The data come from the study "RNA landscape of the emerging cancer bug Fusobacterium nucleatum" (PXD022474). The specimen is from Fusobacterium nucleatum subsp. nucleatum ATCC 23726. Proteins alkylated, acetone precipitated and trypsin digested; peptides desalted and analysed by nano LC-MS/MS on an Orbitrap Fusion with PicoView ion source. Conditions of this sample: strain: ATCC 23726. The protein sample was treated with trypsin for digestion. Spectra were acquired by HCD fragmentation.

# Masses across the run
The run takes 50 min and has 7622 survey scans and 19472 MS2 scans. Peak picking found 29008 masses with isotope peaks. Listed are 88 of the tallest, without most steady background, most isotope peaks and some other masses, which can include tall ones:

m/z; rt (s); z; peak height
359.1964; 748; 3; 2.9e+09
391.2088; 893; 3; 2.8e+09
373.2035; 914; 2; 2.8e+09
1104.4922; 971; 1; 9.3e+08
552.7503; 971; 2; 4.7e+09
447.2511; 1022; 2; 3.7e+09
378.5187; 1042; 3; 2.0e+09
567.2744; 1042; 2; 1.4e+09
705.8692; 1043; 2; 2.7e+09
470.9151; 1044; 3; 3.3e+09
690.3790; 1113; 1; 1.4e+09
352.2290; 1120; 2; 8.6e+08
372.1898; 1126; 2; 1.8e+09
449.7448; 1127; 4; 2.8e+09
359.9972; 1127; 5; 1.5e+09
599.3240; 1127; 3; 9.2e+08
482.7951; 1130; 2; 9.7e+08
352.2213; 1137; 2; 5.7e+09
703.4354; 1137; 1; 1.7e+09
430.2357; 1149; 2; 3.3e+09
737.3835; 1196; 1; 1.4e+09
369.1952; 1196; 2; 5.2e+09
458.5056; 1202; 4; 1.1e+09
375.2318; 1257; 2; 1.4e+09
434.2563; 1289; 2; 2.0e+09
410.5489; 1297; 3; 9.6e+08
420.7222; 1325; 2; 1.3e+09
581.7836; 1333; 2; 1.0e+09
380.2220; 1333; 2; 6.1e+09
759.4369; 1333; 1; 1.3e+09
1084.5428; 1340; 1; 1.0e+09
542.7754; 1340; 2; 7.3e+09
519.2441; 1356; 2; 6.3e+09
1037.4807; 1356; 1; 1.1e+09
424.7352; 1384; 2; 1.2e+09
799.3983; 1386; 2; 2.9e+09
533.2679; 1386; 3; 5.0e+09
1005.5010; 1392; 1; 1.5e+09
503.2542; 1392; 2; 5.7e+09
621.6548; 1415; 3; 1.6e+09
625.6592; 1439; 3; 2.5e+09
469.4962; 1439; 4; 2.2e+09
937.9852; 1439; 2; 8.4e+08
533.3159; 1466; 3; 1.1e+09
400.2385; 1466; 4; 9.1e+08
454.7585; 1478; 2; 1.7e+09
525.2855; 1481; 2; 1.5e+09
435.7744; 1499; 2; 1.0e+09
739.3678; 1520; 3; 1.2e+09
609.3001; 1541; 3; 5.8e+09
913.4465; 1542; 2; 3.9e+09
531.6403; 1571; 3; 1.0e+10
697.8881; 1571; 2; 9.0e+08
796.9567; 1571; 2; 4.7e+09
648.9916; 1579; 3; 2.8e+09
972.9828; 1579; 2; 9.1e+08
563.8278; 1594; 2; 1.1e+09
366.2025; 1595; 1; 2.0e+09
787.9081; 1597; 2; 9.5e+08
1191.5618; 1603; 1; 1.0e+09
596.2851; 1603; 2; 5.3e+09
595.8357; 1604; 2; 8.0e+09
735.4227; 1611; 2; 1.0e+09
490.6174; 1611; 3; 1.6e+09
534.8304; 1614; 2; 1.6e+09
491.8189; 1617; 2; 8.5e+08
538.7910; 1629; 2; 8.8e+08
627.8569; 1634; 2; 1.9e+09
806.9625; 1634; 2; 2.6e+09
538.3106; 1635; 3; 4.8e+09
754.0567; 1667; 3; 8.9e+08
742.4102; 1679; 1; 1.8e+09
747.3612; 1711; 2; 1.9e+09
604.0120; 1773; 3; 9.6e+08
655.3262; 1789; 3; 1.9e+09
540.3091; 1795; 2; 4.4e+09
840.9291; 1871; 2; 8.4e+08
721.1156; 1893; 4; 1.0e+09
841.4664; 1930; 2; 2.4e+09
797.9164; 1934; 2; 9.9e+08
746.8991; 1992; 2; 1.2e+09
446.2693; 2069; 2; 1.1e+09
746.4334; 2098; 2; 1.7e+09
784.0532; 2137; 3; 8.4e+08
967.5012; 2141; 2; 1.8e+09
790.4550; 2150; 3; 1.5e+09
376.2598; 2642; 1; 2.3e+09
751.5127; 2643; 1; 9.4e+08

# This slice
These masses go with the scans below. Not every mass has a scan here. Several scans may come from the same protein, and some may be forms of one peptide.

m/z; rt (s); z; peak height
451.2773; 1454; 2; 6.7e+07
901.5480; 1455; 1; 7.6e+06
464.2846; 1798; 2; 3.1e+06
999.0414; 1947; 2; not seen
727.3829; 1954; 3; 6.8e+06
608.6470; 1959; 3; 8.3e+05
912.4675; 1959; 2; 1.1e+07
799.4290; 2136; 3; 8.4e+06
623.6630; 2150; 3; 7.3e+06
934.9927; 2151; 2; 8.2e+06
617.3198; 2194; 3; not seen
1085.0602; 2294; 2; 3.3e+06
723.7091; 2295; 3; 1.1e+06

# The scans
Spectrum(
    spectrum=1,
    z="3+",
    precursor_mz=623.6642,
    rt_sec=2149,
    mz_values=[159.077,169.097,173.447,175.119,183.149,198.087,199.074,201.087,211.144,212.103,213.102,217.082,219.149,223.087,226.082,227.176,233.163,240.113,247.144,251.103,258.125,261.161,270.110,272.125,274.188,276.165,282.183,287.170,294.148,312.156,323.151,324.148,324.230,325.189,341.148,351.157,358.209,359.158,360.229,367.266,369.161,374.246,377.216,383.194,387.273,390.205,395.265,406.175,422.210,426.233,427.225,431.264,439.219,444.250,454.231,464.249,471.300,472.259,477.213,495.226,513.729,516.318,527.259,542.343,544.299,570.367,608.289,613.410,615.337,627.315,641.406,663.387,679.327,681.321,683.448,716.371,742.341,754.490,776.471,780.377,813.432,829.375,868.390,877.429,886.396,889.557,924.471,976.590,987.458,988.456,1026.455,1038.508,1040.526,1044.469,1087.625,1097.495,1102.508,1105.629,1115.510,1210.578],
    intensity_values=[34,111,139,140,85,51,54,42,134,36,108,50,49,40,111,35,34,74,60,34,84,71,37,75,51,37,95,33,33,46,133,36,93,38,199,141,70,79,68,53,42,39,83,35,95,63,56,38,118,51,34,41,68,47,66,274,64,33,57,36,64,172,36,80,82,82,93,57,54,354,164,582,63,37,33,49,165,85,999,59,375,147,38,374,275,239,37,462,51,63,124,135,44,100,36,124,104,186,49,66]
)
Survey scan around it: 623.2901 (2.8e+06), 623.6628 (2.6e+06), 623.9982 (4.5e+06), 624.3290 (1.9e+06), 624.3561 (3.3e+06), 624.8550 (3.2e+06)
Proposed peptide: APLIFVLAGTGSDYSTTR (0.99)
Matched peaks: y1 (175.119), y2 (276.165), y3 (377.216), y4 (464.249), y5 (627.315), y6 (742.341), y7 (829.375), y8 (886.396), y9 (987.458), y10 (1044.469), y11 (1115.510), b2 (169.097), b3 (282.183), b4 (395.265), b5 (542.343), b6 (641.406), b7 (754.490), y8-H2O (868.390), y10-H2O (1026.455), y10-H2O^2 (513.729), y11-H2O (1097.495), y12-H2O (1210.578), a6 (613.410), int PLI (324.230), int IFV (360.229), int LIF (374.246), int PLIF (471.300), int PLIFV (570.367), y9 iso1 (988.456)
Likely co-fragmented peptide: AAESILFEIVR (2+, m/z 624.35): b3 (272.125), y2 (274.188), b4 (359.158), y3 (387.273), y4 (516.318), y5 (663.387), y6 (776.471), y7 (889.557), y8 (976.590), y9 (1105.629)

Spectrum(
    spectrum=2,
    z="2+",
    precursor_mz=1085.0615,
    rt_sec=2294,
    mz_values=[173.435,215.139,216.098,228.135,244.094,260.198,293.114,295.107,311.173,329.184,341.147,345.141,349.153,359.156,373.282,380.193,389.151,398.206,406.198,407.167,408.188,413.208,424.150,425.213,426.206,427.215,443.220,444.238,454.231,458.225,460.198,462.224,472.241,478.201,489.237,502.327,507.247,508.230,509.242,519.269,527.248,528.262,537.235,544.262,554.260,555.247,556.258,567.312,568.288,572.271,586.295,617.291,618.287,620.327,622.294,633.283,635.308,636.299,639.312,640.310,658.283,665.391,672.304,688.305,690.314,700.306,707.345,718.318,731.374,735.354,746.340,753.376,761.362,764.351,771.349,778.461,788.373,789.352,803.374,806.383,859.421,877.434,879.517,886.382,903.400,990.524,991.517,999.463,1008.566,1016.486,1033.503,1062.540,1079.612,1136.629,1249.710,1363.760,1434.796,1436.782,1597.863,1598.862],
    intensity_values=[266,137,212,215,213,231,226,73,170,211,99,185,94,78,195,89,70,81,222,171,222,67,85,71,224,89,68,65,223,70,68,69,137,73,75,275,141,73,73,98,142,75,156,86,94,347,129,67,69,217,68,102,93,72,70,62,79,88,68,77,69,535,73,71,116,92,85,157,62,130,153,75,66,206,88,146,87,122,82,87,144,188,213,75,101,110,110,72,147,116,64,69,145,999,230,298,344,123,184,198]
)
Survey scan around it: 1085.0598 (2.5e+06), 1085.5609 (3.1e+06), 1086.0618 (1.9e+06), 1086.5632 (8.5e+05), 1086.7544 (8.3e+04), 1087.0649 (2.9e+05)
Proposed peptide: GGLTNEYANIGAETIYEIIK (0.99)
Matched peaks: y2 (260.198), y3 (373.282), y4 (502.327), y5 (665.391), y7 (879.517), y8 (1008.566), y9 (1079.612), y10 (1136.629), y11 (1249.710), y12 (1363.760), y13 (1434.796), y14 (1597.863), b3 (228.135), b4 (329.184), b6 (572.271), b8 (806.383), b10 (1033.503), b4-H2O (311.173), b5-H2O (425.213), b5-NH3 (426.206), b6-H2O (554.260), b6-NH3 (555.247), b7-NH3 (718.318), b8-H2O (788.373), b8-NH3 (789.352), b9-NH3 (903.400), b10-NH3 (1016.486), int LT (215.139), int TN (216.098), int NE (244.094), int EY (293.114), int TNE (345.141), int YAN (349.153), int GAET (359.156), int IYE (406.198), int LTNE (458.225), int ETIY (507.247), y14 iso1 (1598.862)

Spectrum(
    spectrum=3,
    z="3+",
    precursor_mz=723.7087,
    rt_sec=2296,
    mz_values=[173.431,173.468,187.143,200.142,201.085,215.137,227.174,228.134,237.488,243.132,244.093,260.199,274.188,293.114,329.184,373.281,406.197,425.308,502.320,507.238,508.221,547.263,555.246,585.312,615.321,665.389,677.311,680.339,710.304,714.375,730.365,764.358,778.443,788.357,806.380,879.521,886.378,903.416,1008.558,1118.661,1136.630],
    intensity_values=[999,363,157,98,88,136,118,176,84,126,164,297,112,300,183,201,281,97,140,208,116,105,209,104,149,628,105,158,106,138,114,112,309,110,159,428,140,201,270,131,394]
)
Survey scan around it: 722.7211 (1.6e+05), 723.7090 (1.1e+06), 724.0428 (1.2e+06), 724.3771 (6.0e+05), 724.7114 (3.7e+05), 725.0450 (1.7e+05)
The same neutral mass as scan 2, in a different charge state and at about the same time. Recurring here: scan 2's b8, y2, y3, y4, y5, y7, y8 and y10.
Proposed peptide: GGLTNEYANIGAETIYEIIK (0.99)
Matched peaks: y2 (260.199), y3 (373.281), y3^2 (187.143), y4 (502.320), y5 (665.389), y7 (879.521), y8 (1008.558), y10 (1136.630), b3 (228.134), b4 (329.184), b8 (806.380), b6-NH3 (555.246), b8-H2O (788.357), a3 (200.142), int LT (215.137), int II (227.174), int NE (244.093), int EY (293.114), int IYE (406.197)

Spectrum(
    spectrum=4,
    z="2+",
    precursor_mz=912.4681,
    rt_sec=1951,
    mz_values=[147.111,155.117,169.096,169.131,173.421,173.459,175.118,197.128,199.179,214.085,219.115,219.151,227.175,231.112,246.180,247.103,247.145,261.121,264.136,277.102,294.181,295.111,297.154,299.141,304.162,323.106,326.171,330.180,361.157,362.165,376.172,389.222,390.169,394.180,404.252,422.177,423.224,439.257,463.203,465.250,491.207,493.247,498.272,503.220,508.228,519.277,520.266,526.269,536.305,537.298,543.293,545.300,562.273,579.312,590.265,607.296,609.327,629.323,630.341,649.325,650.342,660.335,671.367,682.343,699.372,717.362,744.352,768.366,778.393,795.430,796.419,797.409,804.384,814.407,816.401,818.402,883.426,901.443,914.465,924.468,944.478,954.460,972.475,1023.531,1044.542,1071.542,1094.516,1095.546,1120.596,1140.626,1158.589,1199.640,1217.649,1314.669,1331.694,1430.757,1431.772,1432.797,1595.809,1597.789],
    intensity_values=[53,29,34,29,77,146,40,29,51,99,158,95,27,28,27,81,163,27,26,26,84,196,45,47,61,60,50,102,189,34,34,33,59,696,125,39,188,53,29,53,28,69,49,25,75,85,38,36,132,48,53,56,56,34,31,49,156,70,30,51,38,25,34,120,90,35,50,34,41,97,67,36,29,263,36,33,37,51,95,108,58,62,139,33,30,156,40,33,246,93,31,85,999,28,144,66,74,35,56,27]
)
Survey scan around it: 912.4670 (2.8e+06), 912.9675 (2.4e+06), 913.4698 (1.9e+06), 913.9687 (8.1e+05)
Proposed peptide: VFM[+15.9949]VNPPVELYDSAVK (0.99)
Matched peaks: y1 (147.111), y2 (246.180), y4 (404.252), y5 (519.277), y6 (682.343), y7 (795.430), y8 (924.468), y9 (1023.531), y10 (1120.596), y11 (1217.649), y11^2 (609.327), y12 (1331.694), y13 (1430.757), b2 (247.145), b3 (394.180), b4 (493.247), b5 (607.296), y7-NH3 (778.393), y11-H2O (1199.640), y12-NH3 (1314.669), b3-CH4SO (330.180), b3-H2O (376.172), b5-CH4SO (543.293), b5-NH3 (590.265), b8-NH3 (883.426), a2 (219.151), int PV (197.128), int PPV (294.181), int FM[+15.9949] (295.111), int PVE (326.171), int M[+15.9949]VN (361.157), int PPVE (423.224), int PVEL (439.257), int PPVEL (536.305), int PPVELY (699.372), y13 iso1 (1431.772)

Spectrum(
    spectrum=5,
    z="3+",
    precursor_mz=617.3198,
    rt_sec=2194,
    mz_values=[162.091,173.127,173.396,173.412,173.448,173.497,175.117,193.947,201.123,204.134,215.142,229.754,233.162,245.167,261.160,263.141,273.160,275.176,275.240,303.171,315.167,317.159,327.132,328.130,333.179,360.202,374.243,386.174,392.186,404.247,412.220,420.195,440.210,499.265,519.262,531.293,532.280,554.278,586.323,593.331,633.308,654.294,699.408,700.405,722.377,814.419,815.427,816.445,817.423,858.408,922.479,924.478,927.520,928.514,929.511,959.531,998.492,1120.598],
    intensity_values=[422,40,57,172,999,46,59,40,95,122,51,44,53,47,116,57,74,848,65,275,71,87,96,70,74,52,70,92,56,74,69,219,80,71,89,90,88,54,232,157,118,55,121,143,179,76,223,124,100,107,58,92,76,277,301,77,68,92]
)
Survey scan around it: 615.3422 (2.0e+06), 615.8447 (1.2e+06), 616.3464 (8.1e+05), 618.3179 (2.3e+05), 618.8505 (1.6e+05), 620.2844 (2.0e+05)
Proposed peptide: [+26.0157]-VFM[+15.9949]VNPPVELYDSAVK (0.40)
Matched peaks: y4 (404.247), y8 (924.478), y10 (1120.598), b2 (273.160), b3 (420.195), b4 (519.262), b5 (633.308), a2 (245.167)

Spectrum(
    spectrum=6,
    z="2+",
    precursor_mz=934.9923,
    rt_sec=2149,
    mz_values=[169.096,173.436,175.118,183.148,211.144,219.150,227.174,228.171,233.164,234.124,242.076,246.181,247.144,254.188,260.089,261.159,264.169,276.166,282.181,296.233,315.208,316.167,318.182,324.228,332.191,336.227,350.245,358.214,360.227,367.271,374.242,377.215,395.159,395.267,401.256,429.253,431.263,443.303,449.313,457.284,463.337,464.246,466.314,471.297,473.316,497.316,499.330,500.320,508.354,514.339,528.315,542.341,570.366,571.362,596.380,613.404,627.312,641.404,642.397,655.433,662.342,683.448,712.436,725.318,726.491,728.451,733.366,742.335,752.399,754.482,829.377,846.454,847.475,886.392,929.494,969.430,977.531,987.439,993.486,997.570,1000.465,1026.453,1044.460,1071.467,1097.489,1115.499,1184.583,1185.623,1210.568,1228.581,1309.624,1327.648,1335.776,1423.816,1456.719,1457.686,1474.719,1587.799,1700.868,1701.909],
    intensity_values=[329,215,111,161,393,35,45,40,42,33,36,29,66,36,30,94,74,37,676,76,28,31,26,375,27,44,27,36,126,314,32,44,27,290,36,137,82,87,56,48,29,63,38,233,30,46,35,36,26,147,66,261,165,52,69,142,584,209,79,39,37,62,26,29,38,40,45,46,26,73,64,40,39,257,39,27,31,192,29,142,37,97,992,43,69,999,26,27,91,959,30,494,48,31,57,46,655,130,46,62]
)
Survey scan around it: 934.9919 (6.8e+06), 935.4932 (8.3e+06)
The same neutral mass as scan 1, in a different charge state and at about the same time. Recurring here: that scan's y4, y5, y6, y7, y8, y9, y10 and y11.
Proposed peptide: APLIFVLAGTGSDYSTTR (0.99)
Matched peaks: y1 (175.118), y2 (276.166), y3 (377.215), y4 (464.246), y5 (627.312), y6 (742.335), y7 (829.377), y8 (886.392), y9 (987.439), y10 (1044.460), y11 (1115.499), y12 (1228.581), y13 (1327.648), y14 (1474.719), y15 (1587.799), y16 (1700.868), b2 (169.096), b3 (282.181), b4 (395.267), b5 (542.341), b6 (641.404), b7 (754.482), y6-NH3 (725.318), y9-H2O (969.430), y10-H2O (1026.453), y11-H2O (1097.489), y12-H2O (1210.568), y13-H2O (1309.624), y14-H2O (1456.719), y14-NH3 (1457.686), b3-H2O (264.169), a3 (254.188), a4 (367.271), a5 (514.339), a6 (613.404), a7 (726.491), int PL-CO (183.148), int PL (211.144), int FV-CO (219.150), int LI (227.174), int IF-CO (233.164), int GSD-H2O (242.076), int FV (247.144), int GSD (260.089), int IF (261.159), int PLI (324.228), int IFV (360.227), int LIF (374.242), int FVLA (431.263), int PLIF (471.297), int PLIFV (570.366), int PLIFVL (683.448)

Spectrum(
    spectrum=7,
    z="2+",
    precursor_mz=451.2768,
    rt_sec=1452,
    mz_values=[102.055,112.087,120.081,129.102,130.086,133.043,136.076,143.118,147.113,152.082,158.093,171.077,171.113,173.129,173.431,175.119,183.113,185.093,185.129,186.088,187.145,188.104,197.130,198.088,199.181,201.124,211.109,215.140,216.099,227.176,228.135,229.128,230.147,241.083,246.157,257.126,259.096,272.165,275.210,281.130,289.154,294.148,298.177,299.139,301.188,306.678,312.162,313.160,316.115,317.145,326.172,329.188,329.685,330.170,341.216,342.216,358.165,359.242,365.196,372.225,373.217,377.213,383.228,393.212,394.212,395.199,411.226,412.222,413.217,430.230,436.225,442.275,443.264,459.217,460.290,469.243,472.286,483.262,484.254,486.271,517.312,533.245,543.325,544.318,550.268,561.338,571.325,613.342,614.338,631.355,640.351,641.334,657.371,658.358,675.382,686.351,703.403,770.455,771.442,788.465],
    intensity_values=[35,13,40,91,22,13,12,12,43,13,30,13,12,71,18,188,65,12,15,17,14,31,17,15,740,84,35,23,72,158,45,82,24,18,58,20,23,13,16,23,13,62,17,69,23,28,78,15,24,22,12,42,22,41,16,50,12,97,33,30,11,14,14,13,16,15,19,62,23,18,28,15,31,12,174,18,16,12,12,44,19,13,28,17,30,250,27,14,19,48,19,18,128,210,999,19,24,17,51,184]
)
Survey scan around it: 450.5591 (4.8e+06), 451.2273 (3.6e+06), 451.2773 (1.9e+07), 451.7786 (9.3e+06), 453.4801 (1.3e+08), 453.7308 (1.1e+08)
Proposed peptide: LLNTTLAR (0.99)
Matched peaks: y1 (175.119), y2 (246.157), y3 (359.242), y4 (460.290), y5 (561.338), y6 (675.382), y7 (788.465), b2 (227.176), b3 (341.216), y1-NH3 (158.093), y2-NH3 (229.128), y3-NH3 (342.216), y4-NH3 (443.264), y5-H2O (543.325), y5-H2O^2 (272.165), y6-H2O (657.371), y6-NH3 (658.358), y6-H2O^2 (329.188), y6-NH3^2 (329.685), y7-H2O (770.455), y7-NH3 (771.442), a2 (199.181), prec-H2O^2 (442.275), int LA (185.129), int TL-CO (187.145), int NT-CO (188.104), int TL-H2O (197.130), int NT-H2O (198.088), int TL (215.140), int NT (216.099), int LN (228.135), int NTT-H2O (299.139), int NTT (317.145), int LNTT (430.230), imm R-NH3 (112.087)

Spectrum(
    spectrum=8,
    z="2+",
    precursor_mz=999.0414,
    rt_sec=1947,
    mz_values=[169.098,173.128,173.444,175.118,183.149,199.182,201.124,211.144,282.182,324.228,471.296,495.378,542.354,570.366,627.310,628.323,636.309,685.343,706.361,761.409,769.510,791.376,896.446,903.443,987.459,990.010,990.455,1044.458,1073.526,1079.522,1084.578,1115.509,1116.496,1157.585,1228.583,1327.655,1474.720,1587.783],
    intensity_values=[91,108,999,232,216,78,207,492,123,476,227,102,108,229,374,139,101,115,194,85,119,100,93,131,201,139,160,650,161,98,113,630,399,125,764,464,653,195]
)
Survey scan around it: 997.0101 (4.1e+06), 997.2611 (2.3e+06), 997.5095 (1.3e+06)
Relative to scan 1, the neutral mass is about 128.10 Da heavier. Recurring here: scan 1's y1, y5, y10 and y11. Shifted by that mass: that scan's b6 to 769.510 (b7 here).
Proposed peptide: KAPLIFVLAGTGSDYSTTR (0.90)
Matched peaks: y1 (175.118), y5 (627.310), y10 (1044.458), y11 (1115.509), y12 (1228.583), y13 (1327.655), y14 (1474.720), y15 (1587.783), b7 (769.510), int AP (169.098), int PL-CO (183.149), int PL (211.144), int APL (282.182), int PLI (324.228), int PLIF (471.296), int PLIFV (570.366)

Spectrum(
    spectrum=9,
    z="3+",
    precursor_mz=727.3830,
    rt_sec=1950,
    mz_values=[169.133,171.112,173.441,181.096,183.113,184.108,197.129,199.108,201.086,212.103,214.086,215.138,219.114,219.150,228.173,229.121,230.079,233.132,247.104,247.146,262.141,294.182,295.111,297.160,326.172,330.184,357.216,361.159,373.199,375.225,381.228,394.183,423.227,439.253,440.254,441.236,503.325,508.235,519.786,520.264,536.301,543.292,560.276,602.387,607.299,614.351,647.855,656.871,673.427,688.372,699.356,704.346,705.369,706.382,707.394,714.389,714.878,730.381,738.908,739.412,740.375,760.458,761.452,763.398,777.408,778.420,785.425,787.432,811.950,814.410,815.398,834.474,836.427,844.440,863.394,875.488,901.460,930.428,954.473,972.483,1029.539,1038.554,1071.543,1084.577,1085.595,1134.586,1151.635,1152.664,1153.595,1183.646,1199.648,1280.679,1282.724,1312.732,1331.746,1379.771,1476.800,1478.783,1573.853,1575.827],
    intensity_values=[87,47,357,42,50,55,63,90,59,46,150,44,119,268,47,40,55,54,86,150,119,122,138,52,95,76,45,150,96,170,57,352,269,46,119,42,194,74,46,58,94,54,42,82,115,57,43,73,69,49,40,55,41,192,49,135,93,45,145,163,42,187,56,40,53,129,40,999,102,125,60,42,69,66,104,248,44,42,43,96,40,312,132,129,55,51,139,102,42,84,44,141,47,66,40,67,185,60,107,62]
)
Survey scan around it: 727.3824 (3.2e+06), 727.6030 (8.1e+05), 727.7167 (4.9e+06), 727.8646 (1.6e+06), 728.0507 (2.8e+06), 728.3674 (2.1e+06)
Compared with scan 4, the neutral mass is about 356.21 Da heavier. Shared peaks include that scan's b2, b3 and b5. Moved by the same mass: scan 4's y1 to 503.325 (y4 here), y2 to 602.387 (y5 here), y4 to 760.458 (y7 here), y5 to 875.488 (y8 here), y6 to 1038.554 (y9 here).
Proposed peptide: VFM[+15.9949]VNPPVELYDSAVKLDK (0.99)
Matched peaks: y2 (262.141), y3 (375.225), y4 (503.325), y5 (602.387), y6 (673.427), y7 (760.458), y8 (875.488), y9 (1038.554), y9^2 (519.786), y10 (1151.635), y11 (1280.679), y13 (1476.800), y13^2 (738.908), y14 (1573.853), y14^2 (787.432), b2 (247.146), b3 (394.183), b5 (607.299), b6 (704.346), y3-H2O (357.216), y14-H2O^2 (778.420), b3-CH4SO (330.184), b5-CH4SO (543.292), a2 (219.150), int PV-CO (169.133), int AV (171.112), int NP-CO (184.108), int PV (197.129), int NP (212.103), int VK (228.173), int VE (229.121), int PPV (294.182), int FM[+15.9949] (295.111), int PVE (326.172), int M[+15.9949]VN (361.159), int PPVE (423.227), int PVEL (439.253), y13^2 iso1 (739.412)

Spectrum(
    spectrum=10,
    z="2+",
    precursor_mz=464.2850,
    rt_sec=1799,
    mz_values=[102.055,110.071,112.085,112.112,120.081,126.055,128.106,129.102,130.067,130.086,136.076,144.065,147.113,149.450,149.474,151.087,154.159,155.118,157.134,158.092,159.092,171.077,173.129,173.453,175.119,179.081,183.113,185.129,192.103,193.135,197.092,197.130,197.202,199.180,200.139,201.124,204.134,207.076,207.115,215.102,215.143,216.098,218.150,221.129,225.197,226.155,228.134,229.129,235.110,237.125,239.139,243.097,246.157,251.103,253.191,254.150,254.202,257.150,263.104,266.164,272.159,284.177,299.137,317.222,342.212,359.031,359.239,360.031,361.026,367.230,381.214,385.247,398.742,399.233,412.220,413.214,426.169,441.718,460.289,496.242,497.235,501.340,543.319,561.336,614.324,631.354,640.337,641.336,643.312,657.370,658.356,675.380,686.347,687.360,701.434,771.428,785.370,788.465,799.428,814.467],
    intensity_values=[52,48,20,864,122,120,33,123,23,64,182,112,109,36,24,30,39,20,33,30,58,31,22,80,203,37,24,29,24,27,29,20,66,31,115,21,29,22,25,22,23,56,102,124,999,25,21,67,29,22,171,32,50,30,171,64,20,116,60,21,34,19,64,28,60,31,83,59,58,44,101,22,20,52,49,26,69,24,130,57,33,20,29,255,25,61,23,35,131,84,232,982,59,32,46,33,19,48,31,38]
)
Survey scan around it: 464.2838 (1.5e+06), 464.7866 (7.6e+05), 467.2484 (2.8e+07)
Relative to scan 7, this peptide measures about 26.02 Da heavier. Recurring here: scan 7's y1, y2, y3, y4, y5, y6 and y7. Shifted by that mass: that scan's b2 to 253.191, b3 to 367.230.
Proposed peptide: [+26.0157]-LLNTTLAR (0.85)
Matched peaks: y1 (175.119), y2 (246.157), y3 (359.239), y4 (460.289), y5 (561.336), y6 (675.380), y7 (788.465), b2 (253.191), b3 (367.230), y1-NH3 (158.092), y2-NH3 (229.129), y3-NH3 (342.212), y6-H2O (657.370), y6-NH3 (658.356), a1 (112.112), a2 (225.197), int LA-CO (157.134), int LA (185.129), int LN-CO (200.139), int NT (216.098), int LN (228.134)

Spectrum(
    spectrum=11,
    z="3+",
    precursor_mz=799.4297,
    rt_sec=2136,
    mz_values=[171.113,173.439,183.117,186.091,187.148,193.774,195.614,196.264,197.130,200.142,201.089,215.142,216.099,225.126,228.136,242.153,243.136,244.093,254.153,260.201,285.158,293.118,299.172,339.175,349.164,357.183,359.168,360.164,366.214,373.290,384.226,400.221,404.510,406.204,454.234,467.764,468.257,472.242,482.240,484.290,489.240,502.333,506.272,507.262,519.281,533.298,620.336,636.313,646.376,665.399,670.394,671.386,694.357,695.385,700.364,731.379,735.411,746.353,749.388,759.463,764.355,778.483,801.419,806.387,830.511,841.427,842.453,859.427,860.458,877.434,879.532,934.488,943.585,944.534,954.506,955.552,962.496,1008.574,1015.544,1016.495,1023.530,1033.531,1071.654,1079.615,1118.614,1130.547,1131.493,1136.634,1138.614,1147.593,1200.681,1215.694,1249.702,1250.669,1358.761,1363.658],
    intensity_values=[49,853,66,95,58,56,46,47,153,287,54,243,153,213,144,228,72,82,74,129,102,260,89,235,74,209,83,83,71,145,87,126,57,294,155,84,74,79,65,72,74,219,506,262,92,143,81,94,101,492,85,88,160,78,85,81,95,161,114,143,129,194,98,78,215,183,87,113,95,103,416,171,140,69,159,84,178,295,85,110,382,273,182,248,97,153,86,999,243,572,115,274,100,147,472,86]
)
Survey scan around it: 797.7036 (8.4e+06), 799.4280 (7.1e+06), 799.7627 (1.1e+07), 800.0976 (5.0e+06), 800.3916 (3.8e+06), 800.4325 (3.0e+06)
Against scan 2, this peptide measures about 227.16 Da heavier. Shared peaks include that scan's y3, y4, y5, y7, y8, y9, y10 and y11. Shifted by that mass: that scan's b8 to 1033.531 (b10 here).
Proposed peptide: VKGGLTNEYANIGAETIYEIIK (0.99)
Matched peaks: y2 (260.201), y3 (373.290), y3^2 (187.148), y4 (502.333), y5 (665.399), y6 (778.483), y7 (879.532), y8 (1008.574), y9 (1079.615), y10 (1136.634), y11 (1249.702), b7 (670.394), b8^2 (400.221), b9 (962.496), b10 (1033.531), b11 (1147.593), y10-H2O (1118.614), b10-H2O (1015.544), b11-NH3 (1130.547), b16-NH3^2 (801.419), int GGL (228.136), int IGA (242.153), int NIG (285.158), int IYE (406.204)

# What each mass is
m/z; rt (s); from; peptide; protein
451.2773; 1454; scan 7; LLNTTLAR; Serine/threonine protein kinase (D5RFX9)
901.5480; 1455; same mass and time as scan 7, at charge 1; LLNTTLAR; Serine/threonine protein kinase (D5RFX9)
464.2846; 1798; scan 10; [+26.0157]-LLNTTLAR; Serine/threonine protein kinase (D5RFX9)
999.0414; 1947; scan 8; KAPLIFVLAGTGSDYSTTR; Serine/threonine protein kinase (D5RFX9)
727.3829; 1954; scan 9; VFM[+15.9949]VNPPVELYDSAVKLDK; Serine/threonine protein kinase (D5RFX9)
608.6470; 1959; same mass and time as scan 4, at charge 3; VFM[+15.9949]VNPPVELYDSAVK; Serine/threonine protein kinase (D5RFX9)
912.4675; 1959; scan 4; VFM[+15.9949]VNPPVELYDSAVK; Serine/threonine protein kinase (D5RFX9)
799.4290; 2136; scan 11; VKGGLTNEYANIGAETIYEIIK; Serine/threonine protein kinase (D5RFX9)
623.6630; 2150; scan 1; APLIFVLAGTGSDYSTTR; Serine/threonine protein kinase (D5RFX9)
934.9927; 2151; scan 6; APLIFVLAGTGSDYSTTR; Serine/threonine protein kinase (D5RFX9)
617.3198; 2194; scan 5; [+26.0157]-VFM[+15.9949]VNPPVELYDSAVK (only a guess); Serine/threonine protein kinase (D5RFX9), if the peptide is right
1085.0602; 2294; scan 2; GGLTNEYANIGAETIYEIIK; Serine/threonine protein kinase (D5RFX9)
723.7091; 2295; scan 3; GGLTNEYANIGAETIYEIIK; Serine/threonine protein kinase (D5RFX9)

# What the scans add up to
- Scans 1, 2, 3, 4, 6, 7, 8, 9, 10 and 11: 7 peptides of Serine/threonine protein kinase (HMPREF0397_2114, D5RFX9). These scans cover residues 84-102, 198-216 and 232-261 of its 427 residues. Scan 5 may belong here too.